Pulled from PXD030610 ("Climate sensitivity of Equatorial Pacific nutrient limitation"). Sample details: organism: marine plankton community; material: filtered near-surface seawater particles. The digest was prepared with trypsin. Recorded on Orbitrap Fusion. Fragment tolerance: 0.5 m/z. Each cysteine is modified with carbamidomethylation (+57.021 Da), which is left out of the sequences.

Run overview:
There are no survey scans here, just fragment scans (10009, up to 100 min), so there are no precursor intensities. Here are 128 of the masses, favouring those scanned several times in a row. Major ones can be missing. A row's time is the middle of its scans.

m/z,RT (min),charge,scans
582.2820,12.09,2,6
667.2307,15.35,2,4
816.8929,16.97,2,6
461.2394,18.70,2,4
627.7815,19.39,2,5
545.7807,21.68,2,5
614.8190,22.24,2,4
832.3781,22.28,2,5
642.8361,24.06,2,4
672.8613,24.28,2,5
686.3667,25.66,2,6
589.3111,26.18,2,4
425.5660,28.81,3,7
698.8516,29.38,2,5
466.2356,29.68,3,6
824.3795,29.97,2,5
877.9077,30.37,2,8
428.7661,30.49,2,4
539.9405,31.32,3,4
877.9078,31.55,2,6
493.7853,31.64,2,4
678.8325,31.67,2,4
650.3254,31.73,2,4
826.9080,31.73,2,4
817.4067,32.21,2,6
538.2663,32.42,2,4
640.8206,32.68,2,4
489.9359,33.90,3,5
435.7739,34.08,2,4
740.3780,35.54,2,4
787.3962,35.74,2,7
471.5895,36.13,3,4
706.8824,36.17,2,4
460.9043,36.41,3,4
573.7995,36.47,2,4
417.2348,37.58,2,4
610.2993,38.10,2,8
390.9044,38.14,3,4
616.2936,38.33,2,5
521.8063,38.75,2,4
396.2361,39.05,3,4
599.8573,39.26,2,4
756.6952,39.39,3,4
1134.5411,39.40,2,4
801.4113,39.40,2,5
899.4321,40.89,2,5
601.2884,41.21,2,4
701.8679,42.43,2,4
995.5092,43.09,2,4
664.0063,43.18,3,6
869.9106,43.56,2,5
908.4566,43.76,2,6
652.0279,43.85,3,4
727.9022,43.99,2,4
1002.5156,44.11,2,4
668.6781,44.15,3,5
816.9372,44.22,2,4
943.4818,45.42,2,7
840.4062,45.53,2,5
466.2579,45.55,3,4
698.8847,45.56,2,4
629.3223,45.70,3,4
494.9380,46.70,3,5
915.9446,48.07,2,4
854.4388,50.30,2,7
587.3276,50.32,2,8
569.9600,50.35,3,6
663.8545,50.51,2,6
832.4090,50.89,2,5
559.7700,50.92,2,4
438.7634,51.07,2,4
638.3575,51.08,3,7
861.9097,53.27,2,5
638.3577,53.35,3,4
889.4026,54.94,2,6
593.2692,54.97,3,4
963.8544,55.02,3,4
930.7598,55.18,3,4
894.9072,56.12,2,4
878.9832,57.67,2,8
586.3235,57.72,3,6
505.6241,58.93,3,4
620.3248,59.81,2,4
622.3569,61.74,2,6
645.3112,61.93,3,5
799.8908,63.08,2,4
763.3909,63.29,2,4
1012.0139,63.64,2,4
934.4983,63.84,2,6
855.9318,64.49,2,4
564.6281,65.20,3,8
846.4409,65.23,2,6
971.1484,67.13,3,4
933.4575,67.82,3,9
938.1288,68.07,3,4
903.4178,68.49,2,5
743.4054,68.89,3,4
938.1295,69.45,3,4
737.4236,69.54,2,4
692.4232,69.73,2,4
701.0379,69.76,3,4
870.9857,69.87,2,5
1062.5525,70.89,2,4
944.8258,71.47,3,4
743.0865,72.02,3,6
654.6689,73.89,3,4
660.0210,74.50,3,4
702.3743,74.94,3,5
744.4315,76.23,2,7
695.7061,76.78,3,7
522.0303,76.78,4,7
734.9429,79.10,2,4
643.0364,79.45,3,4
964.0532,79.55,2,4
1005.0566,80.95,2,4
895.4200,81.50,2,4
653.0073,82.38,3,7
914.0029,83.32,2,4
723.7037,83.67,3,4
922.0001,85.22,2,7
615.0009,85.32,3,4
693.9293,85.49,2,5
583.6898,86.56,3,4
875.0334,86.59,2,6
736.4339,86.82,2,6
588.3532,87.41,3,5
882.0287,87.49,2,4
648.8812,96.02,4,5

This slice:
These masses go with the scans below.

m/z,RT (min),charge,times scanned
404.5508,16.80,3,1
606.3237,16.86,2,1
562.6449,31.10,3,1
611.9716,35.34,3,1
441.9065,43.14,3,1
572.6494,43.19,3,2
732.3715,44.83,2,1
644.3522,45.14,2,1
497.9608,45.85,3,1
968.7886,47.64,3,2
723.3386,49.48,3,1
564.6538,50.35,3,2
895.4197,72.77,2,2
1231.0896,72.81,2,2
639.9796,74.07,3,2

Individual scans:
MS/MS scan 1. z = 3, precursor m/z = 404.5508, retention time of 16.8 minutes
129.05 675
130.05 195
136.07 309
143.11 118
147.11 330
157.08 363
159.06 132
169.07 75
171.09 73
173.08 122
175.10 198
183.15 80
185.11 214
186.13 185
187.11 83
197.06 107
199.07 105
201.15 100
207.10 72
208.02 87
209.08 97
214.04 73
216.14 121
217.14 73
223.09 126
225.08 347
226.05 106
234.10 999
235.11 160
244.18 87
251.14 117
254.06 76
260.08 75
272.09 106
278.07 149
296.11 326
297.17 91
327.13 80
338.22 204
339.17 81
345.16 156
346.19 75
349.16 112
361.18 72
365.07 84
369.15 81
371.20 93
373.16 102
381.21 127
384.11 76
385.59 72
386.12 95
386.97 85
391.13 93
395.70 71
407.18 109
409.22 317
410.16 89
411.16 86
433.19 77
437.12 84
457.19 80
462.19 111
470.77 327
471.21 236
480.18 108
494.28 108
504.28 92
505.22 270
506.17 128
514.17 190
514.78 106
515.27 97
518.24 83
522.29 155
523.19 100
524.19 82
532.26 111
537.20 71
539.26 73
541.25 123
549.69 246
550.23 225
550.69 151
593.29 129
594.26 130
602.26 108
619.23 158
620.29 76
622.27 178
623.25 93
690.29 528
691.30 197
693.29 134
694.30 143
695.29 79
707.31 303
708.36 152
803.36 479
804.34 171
Fragment assignments:
y_1-H2O	129.05
y_1	147.11
a_2	157.08
b_2	185.11
y_2-H2O	216.14
y_2	234.10
b_3-H2O	254.06
b_3	272.09
y_3	349.16
b_4-H2O	391.13
b_4	409.22
b_4 isotope	410.16
y_9^2+	470.77
b_5-H2O	504.28
y_5	505.22
b_5	522.29
y_11^2+	549.69
b_6	593.29
y_6	619.23
y_6 isotope	620.29
y_7	690.29
y_7 isotope	691.30
b_7	707.31
b_7 isotope	708.36
y_8	803.36
y_8 isotope	804.34
Likeliest peptide: LASHLANVGDSK (confidence 0.99)

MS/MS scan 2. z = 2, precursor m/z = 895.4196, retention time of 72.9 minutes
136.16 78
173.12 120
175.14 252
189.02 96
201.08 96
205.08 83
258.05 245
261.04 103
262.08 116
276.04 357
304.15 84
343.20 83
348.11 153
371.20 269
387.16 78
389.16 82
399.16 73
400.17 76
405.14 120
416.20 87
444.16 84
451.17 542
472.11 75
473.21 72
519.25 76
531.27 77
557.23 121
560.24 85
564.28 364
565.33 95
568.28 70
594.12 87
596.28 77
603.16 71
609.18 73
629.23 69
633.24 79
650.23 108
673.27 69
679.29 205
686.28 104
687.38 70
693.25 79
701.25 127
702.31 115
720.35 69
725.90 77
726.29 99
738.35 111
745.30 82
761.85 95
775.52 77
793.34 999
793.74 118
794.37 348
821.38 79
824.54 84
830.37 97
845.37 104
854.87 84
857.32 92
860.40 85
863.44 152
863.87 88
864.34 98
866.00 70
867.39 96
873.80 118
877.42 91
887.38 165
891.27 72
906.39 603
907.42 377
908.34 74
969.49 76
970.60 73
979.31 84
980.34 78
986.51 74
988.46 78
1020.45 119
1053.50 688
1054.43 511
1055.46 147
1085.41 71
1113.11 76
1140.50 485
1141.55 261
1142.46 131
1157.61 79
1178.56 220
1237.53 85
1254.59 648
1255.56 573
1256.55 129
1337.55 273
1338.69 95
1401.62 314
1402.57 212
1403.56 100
Fragment assignments:
y_1	175.14
b_2	189.02
b_3-H2O	258.05
b_3	276.04
y_2	304.15
b_4-H2O	371.20
b_4	389.16
y_3	451.17
y_4	564.28
y_4 isotope	565.33
b_6-NH3	633.24
b_6	650.23
y_5	679.29
y_11^2+	701.25
b_7-NH3	720.35
y_6	793.34
b_8-NH3 or y_14^2+	867.39
y_7	906.39
y_7 isotope	907.42
a_9	969.49
b_9-H2O	979.31
y_8	1053.50
y_8 isotope	1054.43
y_9	1140.50
y_9 isotope	1141.55
y_10-NH3	1237.53
y_10	1254.59
y_10 isotope	1255.56
y_11	1401.62
y_11 isotope	1402.57
Likeliest peptide: GMSIM(ox)NSFINDIFER (confidence 0.99)

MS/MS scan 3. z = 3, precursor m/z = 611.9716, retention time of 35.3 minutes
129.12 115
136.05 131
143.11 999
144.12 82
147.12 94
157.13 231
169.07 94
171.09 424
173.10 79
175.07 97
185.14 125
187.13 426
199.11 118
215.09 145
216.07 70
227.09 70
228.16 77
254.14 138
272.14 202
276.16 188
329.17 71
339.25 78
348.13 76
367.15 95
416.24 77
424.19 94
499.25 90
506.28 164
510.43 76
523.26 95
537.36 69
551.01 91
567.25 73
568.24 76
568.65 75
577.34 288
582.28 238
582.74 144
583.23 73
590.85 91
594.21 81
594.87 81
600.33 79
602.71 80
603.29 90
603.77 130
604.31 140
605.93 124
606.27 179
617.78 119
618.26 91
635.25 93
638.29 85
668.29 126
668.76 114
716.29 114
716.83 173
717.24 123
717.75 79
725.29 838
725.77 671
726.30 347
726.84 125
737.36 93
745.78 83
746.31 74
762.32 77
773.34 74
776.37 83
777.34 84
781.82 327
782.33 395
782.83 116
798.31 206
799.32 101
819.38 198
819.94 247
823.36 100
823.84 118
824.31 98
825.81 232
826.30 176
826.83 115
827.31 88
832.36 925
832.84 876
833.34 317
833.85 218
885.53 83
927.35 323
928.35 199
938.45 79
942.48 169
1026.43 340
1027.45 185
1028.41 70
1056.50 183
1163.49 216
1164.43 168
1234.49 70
Fragment assignments: none
Likeliest peptide: unidentified

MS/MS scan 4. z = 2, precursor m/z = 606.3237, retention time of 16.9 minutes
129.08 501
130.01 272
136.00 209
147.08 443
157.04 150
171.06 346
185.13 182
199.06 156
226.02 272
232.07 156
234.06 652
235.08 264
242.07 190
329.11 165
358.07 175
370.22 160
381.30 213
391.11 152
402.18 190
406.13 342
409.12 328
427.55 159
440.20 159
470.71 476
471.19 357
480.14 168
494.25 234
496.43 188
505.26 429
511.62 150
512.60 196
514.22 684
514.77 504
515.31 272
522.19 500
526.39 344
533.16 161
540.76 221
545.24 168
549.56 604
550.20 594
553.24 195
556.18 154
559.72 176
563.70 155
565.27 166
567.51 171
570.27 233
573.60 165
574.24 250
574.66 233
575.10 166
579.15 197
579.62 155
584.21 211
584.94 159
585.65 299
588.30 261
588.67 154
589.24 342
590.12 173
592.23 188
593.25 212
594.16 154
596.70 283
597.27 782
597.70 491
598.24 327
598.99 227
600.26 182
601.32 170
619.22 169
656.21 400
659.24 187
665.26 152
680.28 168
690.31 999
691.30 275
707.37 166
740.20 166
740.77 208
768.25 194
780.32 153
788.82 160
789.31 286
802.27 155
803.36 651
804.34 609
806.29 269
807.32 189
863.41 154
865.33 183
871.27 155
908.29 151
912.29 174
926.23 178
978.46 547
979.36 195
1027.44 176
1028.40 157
The same neutral mass as scan 1, in a different charge state and at about the same time. Recurring here: scan 1's b_7, y_1, y_2, y_5, y_6, y_7, y_8 and y_9^2+.
Fragment assignments:
y_1-H2O	129.08
y_1	147.08
a_2	157.04
b_2	185.13
y_2	234.06
b_4-H2O	391.11
y_8^2+	402.18
y_4	406.13
b_4	409.12
y_9^2+	470.71
a_5	494.25
y_5	505.26
y_10^2+	514.22
b_5	522.19
y_11^2+	550.20
b_6	593.25
precursor-H2O^2+	597.27
y_6	619.22
y_7	690.31
y_7 isotope	691.30
b_7	707.37
y_8	803.36
b_9	863.41
b_10	978.46
b_10 isotope	979.36
y_10	1027.44
Likeliest peptide: LASHLANVGDSK (confidence 0.99)

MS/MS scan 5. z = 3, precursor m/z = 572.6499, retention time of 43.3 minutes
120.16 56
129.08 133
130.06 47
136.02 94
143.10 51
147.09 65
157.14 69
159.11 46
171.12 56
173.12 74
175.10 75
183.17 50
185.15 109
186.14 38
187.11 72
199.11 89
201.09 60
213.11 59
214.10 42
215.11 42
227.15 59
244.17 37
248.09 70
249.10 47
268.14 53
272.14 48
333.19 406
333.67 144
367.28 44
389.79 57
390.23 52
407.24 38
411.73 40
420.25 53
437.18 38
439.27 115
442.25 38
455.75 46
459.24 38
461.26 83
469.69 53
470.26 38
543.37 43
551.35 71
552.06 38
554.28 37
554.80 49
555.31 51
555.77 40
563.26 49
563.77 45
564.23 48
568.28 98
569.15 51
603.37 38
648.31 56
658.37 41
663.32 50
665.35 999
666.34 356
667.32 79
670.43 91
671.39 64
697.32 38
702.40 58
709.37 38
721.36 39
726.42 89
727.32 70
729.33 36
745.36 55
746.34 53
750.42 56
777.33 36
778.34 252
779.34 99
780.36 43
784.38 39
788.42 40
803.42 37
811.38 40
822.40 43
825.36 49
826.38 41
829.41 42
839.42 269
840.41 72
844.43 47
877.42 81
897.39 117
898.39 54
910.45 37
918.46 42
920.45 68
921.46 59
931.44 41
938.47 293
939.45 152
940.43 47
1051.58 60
Fragment assignments:
y_1-H2O	129.08
imm Y	136.02
y_1	147.09
y_5^2+ or b_6^2+	333.19
b_4	461.26
y_5 or b_6	665.35
b_7 or y_6	778.34
y_7 or b_8	938.47
Likeliest peptide: FLEAFGICIKYNLK (confidence 0.90)

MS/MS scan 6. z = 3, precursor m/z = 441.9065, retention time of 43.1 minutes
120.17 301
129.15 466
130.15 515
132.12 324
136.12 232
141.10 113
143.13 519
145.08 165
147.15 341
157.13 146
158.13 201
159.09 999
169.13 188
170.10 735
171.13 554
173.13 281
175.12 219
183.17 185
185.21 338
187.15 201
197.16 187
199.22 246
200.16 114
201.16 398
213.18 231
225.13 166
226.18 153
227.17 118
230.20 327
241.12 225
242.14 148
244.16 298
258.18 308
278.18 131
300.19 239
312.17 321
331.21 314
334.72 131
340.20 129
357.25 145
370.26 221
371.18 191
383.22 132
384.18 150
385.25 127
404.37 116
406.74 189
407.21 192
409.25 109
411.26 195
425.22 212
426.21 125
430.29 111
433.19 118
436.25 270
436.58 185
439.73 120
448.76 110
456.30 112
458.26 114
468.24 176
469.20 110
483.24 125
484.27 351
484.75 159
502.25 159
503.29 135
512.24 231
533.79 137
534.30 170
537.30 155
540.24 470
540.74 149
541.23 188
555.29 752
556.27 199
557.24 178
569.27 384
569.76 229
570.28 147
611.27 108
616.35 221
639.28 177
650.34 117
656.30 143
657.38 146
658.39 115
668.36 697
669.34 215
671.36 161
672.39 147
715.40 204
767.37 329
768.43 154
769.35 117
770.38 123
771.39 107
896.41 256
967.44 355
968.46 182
Fragment assignments:
y_1-H2O	129.15
y_1	147.15
imm W	159.09
a_2	230.20
y_2	244.16
b_2	258.18
y_3	331.21
y_6^2+	334.72
b_3	357.25
y_7^2+	384.18
y_8^2+	448.76
y_4	468.24
y_9^2+	484.27
y_10^2+	533.79
y_5-H2O	537.30
b_10^2+	540.74
y_5	555.29
y_5 isotope	556.27
y_11^2+	569.27
b_6	656.30
y_6	668.36
y_6 isotope	669.34
y_7	767.37
y_7 isotope	768.43
y_8	896.41
y_9	967.44
y_9 isotope	968.46
Likeliest peptide: WAVAEVLSHSPK (confidence 0.99)

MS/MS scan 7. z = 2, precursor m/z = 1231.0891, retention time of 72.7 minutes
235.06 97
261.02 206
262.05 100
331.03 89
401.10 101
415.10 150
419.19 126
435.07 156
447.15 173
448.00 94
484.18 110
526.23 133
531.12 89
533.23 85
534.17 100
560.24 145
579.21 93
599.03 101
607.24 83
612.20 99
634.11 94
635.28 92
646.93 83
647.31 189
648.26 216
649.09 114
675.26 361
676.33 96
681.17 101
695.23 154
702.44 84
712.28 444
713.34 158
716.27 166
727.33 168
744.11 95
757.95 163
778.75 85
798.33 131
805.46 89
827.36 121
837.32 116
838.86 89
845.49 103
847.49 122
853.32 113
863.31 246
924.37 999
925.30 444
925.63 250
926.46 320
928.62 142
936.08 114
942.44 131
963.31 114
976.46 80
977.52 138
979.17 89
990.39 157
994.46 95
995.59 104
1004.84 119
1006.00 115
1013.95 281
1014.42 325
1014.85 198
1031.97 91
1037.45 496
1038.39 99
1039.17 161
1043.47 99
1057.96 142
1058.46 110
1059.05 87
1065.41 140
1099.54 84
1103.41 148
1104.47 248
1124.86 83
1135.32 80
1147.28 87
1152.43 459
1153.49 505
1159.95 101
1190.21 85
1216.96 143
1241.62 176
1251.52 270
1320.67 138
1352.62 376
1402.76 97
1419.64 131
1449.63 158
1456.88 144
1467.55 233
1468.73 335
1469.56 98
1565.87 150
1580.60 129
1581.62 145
Fragment assignments: none
Likeliest peptide: no reliable match

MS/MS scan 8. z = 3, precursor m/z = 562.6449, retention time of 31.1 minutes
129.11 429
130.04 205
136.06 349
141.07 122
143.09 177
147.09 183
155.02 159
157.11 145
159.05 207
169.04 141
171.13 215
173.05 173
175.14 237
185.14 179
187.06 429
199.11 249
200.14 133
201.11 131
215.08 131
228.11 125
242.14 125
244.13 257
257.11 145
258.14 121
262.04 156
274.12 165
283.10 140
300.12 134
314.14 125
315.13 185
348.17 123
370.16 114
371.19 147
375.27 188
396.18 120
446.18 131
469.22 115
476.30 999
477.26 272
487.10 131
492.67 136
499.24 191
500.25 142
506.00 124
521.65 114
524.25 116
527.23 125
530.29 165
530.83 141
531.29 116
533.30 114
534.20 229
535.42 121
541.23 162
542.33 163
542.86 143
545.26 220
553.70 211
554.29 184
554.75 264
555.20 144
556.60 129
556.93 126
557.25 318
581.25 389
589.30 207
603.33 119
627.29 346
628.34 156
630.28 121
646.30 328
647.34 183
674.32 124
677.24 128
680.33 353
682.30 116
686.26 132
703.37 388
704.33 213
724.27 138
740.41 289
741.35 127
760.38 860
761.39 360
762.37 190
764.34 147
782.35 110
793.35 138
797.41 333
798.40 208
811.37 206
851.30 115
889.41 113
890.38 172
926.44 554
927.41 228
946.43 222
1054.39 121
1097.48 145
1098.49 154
Fragment assignments:
y_1-H2O	157.11
y_1	175.14
b_2	242.14
y_2-NH3	257.11
y_2	274.12
b_6^2+	314.14
b_3	371.19
y_3	375.27
y_4	476.30
y_4 isotope	477.26
b_4	499.24
y_11^2+	530.29
a_5	542.33
y_5	589.30
b_6	627.29
y_6	646.30
y_6 isotope	647.34
y_7	703.37
y_7 isotope	704.33
b_7	740.41
b_7 isotope	741.35
y_8	760.38
y_8 isotope	761.39
b_8	797.41
b_8 isotope	798.40
y_9	889.41
b_9	926.44
b_9 isotope	927.41
y_10	946.43
b_12	1097.48
Likeliest peptide: KLEQAGLGEGGGITTVR (confidence 0.99)

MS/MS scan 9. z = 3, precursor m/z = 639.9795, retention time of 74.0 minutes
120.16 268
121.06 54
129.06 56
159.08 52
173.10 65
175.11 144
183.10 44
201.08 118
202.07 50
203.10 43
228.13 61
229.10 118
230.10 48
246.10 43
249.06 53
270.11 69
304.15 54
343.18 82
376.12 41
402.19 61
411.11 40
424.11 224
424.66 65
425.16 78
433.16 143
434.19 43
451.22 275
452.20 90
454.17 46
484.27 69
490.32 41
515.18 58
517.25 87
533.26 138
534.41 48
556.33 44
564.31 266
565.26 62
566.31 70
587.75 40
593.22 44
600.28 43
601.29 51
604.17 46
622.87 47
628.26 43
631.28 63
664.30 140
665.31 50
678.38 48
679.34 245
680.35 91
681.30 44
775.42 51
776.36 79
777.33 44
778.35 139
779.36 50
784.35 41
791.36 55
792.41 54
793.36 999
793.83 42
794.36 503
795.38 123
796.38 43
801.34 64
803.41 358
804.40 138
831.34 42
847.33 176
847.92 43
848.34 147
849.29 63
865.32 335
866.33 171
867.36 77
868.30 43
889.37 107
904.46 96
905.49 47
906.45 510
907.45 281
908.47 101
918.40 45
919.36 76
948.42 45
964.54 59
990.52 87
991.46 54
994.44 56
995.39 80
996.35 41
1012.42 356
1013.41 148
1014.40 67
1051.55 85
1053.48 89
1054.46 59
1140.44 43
Compared with scan 2, the neutral mass is about 128.09 Da heavier. Recurring here: scan 2's y_1, y_2, y_3, y_4, y_5, y_6, y_7 and y_8. Moved by the same mass: scan 2's b_6 to 778.35 (b_7 here).
Fragment assignments:
imm F	120.16
y_1	175.11
y_2	304.15
b_4-H2O	402.19
b_8-H2O^2+	424.11
b_8^2+ or y_3-H2O	433.16
y_3	451.22
y_3 isotope	452.20
b_5	533.26
b_5 isotope	534.41
y_4	564.31
y_4 isotope	565.26
b_6	664.30
b_6 isotope	665.31
y_5	679.34
y_5 isotope	680.35
y_6-NH3	776.36
y_6-NH3 isotope	777.33
b_7	778.35
b_7 isotope	779.36
y_6	793.36
b_8-H2O	847.33
b_8	865.32
b_8 isotope	866.33
y_7-NH3	889.37
y_7	906.45
y_7 isotope	907.45
b_9-H2O	994.44
b_9	1012.42
b_9 isotope	1013.41
y_8	1053.48
y_8 isotope	1054.46
Likeliest peptide: KGM(ox)SIMNSFINDIFER (confidence 0.95); or KGMSIM(ox)NSFINDIFER (confidence 0.05)
Positional isomers that this scan does not fully resolve.

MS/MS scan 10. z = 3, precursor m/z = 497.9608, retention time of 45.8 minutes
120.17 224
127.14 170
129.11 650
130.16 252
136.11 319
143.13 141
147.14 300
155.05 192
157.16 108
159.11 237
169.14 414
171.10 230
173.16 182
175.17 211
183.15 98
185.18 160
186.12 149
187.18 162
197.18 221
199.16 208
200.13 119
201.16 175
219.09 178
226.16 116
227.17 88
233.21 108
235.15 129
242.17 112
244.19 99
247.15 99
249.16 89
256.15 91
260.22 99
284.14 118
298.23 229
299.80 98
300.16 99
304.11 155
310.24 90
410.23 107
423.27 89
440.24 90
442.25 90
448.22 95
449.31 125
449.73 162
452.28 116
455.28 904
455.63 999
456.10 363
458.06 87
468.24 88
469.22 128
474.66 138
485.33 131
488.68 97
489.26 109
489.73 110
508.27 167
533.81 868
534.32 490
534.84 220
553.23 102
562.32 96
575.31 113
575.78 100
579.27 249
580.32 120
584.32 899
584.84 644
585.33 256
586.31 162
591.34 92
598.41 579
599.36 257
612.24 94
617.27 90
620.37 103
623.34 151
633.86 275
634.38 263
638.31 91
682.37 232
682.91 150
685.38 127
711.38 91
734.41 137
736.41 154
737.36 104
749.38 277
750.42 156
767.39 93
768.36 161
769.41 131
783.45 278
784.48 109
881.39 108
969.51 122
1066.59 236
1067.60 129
Fragment assignments:
b_2	129.11
y_1	147.14
imm W	159.11
b_3	226.16
y_2	260.22
y_13^3+	455.63
y_9^2+	485.33
y_10^2+	533.81
y_11^2+	584.32
y_6	598.41
y_6 isotope	599.36
y_12^2+	633.86
y_13^2+	682.37
y_8	783.45
y_8 isotope	784.48
y_9	969.51
y_10	1066.59
y_10 isotope	1067.60
Likeliest peptide: AGPVTPWGKPALGLK (confidence 0.99)

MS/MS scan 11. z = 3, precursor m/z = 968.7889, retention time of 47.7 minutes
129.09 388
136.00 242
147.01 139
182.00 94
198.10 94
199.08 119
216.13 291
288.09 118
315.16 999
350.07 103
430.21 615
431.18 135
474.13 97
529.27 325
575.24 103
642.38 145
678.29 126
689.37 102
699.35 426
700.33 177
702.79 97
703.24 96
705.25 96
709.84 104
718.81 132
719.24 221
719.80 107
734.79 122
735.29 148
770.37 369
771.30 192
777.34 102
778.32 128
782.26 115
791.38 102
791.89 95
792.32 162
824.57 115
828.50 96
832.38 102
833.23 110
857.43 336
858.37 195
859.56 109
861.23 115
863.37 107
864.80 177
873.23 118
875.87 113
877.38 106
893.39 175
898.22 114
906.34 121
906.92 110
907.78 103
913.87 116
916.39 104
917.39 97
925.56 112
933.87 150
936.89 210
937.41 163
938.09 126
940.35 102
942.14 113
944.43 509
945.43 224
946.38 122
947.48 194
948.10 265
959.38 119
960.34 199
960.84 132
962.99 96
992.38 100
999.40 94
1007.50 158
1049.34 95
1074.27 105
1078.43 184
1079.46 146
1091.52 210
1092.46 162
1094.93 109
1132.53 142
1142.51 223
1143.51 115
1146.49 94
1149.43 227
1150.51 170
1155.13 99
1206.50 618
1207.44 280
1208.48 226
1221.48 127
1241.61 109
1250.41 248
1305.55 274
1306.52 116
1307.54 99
Fragment assignments:
y_1-H2O	129.09
imm Y	136.00
y_1	147.01
b_2-H2O	198.10
b_2-NH3	199.08
b_2	216.13
y_3	315.16
y_4	430.21
y_4 isotope	431.18
y_5	529.27
b_11^2+	575.24
y_6	642.38
b_6	689.37
y_7	699.35
y_7 isotope	700.33
b_14^2+	719.24
y_14^2+	735.29
y_8	770.37
y_8 isotope	771.30
y_9	857.43
y_9 isotope	858.37
b_8	893.39
y_18^2+	913.87
y_10	944.43
y_10 isotope	945.43
precursor-H2O^3+	962.99
b_9	1007.50
b_10	1078.43
b_10 isotope	1079.46
y_11	1091.52
y_11 isotope	1092.46
b_11	1149.43
b_11 isotope	1150.51
y_12	1206.50
y_12 isotope	1207.44
y_13	1305.55
y_13 isotope	1306.52
Likeliest peptide: SKPFNDGFNAATGEYVDM(ox)SSAGIVDPAK (confidence 0.99)

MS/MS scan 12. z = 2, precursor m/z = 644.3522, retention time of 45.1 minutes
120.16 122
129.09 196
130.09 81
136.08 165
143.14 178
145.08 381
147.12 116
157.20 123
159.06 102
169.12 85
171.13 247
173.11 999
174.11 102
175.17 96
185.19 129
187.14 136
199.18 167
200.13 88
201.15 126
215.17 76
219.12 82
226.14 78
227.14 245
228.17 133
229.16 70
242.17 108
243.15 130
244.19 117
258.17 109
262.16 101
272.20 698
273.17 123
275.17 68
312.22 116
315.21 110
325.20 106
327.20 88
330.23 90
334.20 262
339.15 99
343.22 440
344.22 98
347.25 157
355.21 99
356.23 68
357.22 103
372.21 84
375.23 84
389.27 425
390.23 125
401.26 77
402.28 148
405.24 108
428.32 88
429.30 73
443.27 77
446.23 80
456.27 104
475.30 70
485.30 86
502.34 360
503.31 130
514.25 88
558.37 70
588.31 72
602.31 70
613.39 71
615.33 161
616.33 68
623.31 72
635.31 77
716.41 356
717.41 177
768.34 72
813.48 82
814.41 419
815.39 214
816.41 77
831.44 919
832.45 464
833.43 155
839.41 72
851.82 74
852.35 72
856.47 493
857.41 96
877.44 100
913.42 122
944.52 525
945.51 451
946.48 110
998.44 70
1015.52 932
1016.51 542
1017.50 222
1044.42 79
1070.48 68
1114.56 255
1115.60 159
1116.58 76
Fragment assignments: none
Likeliest peptide: no confident match

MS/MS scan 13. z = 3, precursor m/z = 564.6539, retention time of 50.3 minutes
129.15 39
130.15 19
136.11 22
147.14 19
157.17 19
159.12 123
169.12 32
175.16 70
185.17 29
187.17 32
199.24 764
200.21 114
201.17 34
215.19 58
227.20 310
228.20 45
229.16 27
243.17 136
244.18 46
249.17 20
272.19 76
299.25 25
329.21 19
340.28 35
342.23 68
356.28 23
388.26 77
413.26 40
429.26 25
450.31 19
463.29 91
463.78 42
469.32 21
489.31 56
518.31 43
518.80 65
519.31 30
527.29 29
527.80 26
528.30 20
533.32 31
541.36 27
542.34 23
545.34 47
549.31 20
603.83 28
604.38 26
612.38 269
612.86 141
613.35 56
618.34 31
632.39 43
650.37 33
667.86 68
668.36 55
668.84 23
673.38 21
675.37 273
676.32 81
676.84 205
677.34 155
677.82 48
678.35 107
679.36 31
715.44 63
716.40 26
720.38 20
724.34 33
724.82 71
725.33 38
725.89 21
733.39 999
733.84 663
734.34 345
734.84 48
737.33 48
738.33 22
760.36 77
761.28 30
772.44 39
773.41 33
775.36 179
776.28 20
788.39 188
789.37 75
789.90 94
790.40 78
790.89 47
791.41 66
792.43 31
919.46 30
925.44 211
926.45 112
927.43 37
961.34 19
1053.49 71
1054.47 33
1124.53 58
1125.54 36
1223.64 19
Fragment assignments: none
Likeliest peptide: not identified

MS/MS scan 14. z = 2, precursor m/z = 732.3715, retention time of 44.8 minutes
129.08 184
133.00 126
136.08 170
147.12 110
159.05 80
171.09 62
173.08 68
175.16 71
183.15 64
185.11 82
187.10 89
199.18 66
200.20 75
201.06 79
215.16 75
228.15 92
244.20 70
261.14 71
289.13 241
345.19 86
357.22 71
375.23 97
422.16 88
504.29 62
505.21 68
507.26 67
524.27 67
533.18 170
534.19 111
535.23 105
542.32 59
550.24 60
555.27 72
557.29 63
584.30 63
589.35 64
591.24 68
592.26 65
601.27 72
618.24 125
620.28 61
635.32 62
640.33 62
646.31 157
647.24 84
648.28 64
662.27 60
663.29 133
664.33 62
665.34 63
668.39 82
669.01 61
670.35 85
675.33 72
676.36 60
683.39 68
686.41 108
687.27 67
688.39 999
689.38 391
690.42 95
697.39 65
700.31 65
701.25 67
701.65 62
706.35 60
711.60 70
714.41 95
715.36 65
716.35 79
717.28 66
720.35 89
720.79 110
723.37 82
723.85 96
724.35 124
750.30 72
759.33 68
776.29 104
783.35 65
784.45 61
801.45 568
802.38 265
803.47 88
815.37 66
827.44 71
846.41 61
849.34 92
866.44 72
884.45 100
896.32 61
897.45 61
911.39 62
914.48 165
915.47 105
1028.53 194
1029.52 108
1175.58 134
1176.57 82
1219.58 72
Fragment assignments:
b_2	129.08
y_1	147.12
y_2-H2O	200.20
y_2-NH3	201.06
a_3	261.14
b_3 or y_3	289.13
y_6	504.29
b_5-NH3	533.18
b_5	550.24
y_7	591.24
a_6	635.32
b_6-NH3	646.31
b_6-NH3 isotope	647.24
b_6	663.29
b_6 isotope	664.33
y_13^2+	668.39
y_8-H2O	670.35
y_8	688.39
y_8 isotope	689.38
precursor-H2O^2+	723.37
b_7-NH3	759.33
b_7	776.29
y_9-H2O	783.35
y_9	801.45
y_9 isotope	802.38
y_10	914.48
y_10 isotope	915.47
y_11	1028.53
y_11 isotope	1029.52
b_12 or y_12	1175.58
Likeliest peptide: GACFNIIPSGTGAAK (confidence 0.99)

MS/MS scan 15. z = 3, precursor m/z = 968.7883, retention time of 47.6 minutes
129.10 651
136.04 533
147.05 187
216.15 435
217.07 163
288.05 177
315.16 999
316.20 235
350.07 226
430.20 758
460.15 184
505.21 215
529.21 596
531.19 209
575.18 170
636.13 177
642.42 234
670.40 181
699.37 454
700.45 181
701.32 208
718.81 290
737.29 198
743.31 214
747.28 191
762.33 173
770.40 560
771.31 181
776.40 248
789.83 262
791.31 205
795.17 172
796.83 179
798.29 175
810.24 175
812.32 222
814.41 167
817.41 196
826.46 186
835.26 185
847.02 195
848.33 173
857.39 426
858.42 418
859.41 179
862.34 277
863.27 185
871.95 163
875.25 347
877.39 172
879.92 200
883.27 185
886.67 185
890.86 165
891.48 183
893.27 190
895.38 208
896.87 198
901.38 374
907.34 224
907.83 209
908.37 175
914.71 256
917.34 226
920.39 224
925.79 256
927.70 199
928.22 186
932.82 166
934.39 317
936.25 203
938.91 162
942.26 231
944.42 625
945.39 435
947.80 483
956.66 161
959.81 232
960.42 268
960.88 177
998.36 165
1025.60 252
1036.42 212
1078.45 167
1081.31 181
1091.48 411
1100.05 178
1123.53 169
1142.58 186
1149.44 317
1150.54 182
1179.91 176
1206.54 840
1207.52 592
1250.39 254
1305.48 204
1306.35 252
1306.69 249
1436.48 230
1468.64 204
The same precursor as scan 11 and at about the same time. Shared peaks include that scan's y_6, y_7, y_8, y_9, y_10, y_11, y_12 and y_13.
Fragment assignments:
y_1-H2O	129.10
imm Y	136.04
y_1	147.05
b_2	216.15
y_3	315.16
y_4	430.20
b_4	460.15
y_5	529.21
y_6	642.42
y_7	699.37
y_7 isotope	700.45
b_14^2+	718.81
y_8	770.40
y_8 isotope	771.31
y_9	857.39
b_17^2+	907.34
y_10	944.42
y_10 isotope	945.39
b_10	1078.45
y_11	1091.48
b_11	1149.44
b_11 isotope	1150.54
y_12	1206.54
y_12 isotope	1207.52
y_13	1305.48
y_14	1468.64
Likeliest peptide: SKPFNDGFNAATGEYVDM(ox)SSAGIVDPAK (confidence 0.99)

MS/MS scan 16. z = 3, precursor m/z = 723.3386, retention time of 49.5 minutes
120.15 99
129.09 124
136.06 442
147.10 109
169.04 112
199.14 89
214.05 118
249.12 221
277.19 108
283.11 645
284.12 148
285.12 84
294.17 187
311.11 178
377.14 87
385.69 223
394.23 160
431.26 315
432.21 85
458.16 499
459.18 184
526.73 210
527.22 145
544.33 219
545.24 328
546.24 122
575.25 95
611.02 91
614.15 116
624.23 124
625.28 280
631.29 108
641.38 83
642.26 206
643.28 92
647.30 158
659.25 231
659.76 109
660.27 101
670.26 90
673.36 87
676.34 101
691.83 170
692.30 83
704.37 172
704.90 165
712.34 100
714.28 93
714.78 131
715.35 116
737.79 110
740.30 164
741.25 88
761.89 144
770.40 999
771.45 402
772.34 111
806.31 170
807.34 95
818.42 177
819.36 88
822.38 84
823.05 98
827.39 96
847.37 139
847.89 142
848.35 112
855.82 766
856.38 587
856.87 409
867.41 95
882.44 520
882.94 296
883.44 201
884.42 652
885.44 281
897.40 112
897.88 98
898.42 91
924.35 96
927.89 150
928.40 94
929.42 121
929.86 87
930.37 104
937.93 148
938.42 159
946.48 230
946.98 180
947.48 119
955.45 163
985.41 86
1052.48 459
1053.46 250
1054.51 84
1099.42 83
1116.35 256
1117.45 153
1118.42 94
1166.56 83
Fragment assignments:
imm F	120.15
y_1-H2O	129.09
imm Y	136.06
y_1	147.10
a_2	283.11
y_2	294.17
b_2	311.11
y_3	431.26
y_3 isotope	432.21
b_3	458.16
b_3 isotope	459.18
y_9^2+	526.73
y_4	544.33
y_11^2+	641.38
y_5	673.36
a_6	712.34
y_12^2+	714.78
b_6	740.30
b_6 isotope	741.25
y_6	770.40
y_6 isotope	771.45
y_15^2+	855.82
y_7-NH3	867.41
y_7	884.42
y_7 isotope	885.44
b_16^2+	937.93
y_8	955.45
b_8-NH3	985.41
y_9	1052.48
y_9 isotope	1053.46
b_9	1116.35
b_9 isotope	1117.45
y_10	1166.56
Likeliest peptide: YFM(ox)PGQFDNPANPEIHFK (confidence 0.99)

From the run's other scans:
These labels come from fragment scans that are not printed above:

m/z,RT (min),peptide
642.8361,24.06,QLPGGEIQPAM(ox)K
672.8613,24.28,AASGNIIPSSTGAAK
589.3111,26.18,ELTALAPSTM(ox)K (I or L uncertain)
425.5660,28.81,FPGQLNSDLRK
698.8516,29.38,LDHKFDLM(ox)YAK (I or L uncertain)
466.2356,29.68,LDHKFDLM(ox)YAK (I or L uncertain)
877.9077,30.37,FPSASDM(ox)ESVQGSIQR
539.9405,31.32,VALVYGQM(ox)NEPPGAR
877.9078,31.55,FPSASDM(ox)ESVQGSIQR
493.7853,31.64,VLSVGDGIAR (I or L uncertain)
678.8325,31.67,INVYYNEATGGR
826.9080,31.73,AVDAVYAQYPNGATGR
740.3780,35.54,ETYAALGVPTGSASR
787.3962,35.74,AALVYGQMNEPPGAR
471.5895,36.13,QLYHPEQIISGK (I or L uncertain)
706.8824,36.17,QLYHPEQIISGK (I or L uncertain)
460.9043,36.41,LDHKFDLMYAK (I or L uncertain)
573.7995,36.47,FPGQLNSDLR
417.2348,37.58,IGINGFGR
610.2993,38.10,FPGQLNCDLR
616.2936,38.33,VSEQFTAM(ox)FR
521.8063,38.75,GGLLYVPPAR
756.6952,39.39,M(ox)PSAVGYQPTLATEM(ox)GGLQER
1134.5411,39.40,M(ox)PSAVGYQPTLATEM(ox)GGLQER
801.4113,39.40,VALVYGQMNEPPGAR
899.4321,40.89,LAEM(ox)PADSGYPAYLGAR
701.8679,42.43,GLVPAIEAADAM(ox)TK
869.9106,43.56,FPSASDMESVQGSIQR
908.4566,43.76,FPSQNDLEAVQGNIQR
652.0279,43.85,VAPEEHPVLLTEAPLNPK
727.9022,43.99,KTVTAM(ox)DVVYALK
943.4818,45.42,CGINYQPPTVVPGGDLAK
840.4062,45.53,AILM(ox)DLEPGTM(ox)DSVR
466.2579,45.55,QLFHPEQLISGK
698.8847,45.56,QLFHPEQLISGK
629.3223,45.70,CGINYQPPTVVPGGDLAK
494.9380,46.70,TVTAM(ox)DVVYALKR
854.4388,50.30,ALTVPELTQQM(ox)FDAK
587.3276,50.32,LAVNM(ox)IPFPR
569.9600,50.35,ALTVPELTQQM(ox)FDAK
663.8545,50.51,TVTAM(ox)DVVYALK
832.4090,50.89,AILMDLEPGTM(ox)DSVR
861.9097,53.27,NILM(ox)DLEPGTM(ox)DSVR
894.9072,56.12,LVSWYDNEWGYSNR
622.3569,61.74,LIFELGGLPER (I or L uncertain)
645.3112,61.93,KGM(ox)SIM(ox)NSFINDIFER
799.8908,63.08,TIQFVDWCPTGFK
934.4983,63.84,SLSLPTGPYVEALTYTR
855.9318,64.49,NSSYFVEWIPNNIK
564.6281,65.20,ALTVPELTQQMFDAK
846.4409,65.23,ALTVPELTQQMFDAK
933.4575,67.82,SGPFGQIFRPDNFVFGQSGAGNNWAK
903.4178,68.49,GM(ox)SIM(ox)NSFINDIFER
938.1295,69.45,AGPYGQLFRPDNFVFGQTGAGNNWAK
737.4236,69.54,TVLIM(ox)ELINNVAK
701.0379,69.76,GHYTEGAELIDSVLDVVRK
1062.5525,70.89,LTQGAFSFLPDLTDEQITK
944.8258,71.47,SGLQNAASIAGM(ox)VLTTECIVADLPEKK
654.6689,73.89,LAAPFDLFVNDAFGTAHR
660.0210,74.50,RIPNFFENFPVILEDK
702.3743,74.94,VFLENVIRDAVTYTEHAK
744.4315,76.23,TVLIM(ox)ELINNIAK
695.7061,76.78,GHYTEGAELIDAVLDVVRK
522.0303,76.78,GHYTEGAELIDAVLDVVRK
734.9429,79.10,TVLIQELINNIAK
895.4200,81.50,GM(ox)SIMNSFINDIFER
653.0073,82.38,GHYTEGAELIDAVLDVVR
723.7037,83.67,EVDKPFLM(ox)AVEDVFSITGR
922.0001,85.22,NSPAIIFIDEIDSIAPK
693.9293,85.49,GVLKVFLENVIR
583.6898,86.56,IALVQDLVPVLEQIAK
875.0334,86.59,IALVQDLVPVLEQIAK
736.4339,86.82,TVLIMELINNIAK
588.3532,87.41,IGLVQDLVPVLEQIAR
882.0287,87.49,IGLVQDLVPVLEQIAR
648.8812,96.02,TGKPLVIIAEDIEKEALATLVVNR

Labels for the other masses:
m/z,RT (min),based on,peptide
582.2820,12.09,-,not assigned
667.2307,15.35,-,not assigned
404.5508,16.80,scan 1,LASHLANVGDSK
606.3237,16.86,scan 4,LASHLANVGDSK
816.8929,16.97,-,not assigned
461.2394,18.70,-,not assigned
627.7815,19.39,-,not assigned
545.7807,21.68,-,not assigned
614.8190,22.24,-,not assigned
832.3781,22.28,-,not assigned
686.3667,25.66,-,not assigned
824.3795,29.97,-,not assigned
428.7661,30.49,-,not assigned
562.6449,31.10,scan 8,KLEQAGLGEGGGITTVR
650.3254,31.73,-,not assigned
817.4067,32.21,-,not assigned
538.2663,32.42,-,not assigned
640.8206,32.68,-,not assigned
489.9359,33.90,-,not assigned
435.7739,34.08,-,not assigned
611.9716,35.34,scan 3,not assigned
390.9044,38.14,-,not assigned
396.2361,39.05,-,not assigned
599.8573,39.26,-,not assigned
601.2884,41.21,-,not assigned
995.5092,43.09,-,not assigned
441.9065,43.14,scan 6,WAVAEVLSHSPK
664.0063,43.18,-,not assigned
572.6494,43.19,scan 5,FLEAFGICIKYNLK
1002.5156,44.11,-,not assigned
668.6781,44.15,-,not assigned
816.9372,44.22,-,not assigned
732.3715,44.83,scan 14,GACFNIIPSGTGAAK
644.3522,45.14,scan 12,not assigned
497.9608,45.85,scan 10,AGPVTPWGKPALGLK
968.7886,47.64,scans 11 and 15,SKPFNDGFNAATGEYVDM(ox)SSAGIVDPAK
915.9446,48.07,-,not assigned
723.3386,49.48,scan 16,YFM(ox)PGQFDNPANPEIHFK
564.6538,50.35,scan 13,not assigned
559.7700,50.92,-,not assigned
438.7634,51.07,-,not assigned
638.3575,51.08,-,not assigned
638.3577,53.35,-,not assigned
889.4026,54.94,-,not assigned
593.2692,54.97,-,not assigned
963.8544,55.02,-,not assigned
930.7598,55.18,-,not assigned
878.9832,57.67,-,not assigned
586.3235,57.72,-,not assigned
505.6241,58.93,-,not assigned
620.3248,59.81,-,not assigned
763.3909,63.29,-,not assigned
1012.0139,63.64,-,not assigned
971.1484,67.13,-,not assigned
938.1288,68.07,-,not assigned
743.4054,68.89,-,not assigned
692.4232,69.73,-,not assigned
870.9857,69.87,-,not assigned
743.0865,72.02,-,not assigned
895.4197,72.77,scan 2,GMSIM(ox)NSFINDIFER
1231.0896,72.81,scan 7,not assigned
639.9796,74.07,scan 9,KGM(ox)SIMNSFINDIFER (site uncertain)
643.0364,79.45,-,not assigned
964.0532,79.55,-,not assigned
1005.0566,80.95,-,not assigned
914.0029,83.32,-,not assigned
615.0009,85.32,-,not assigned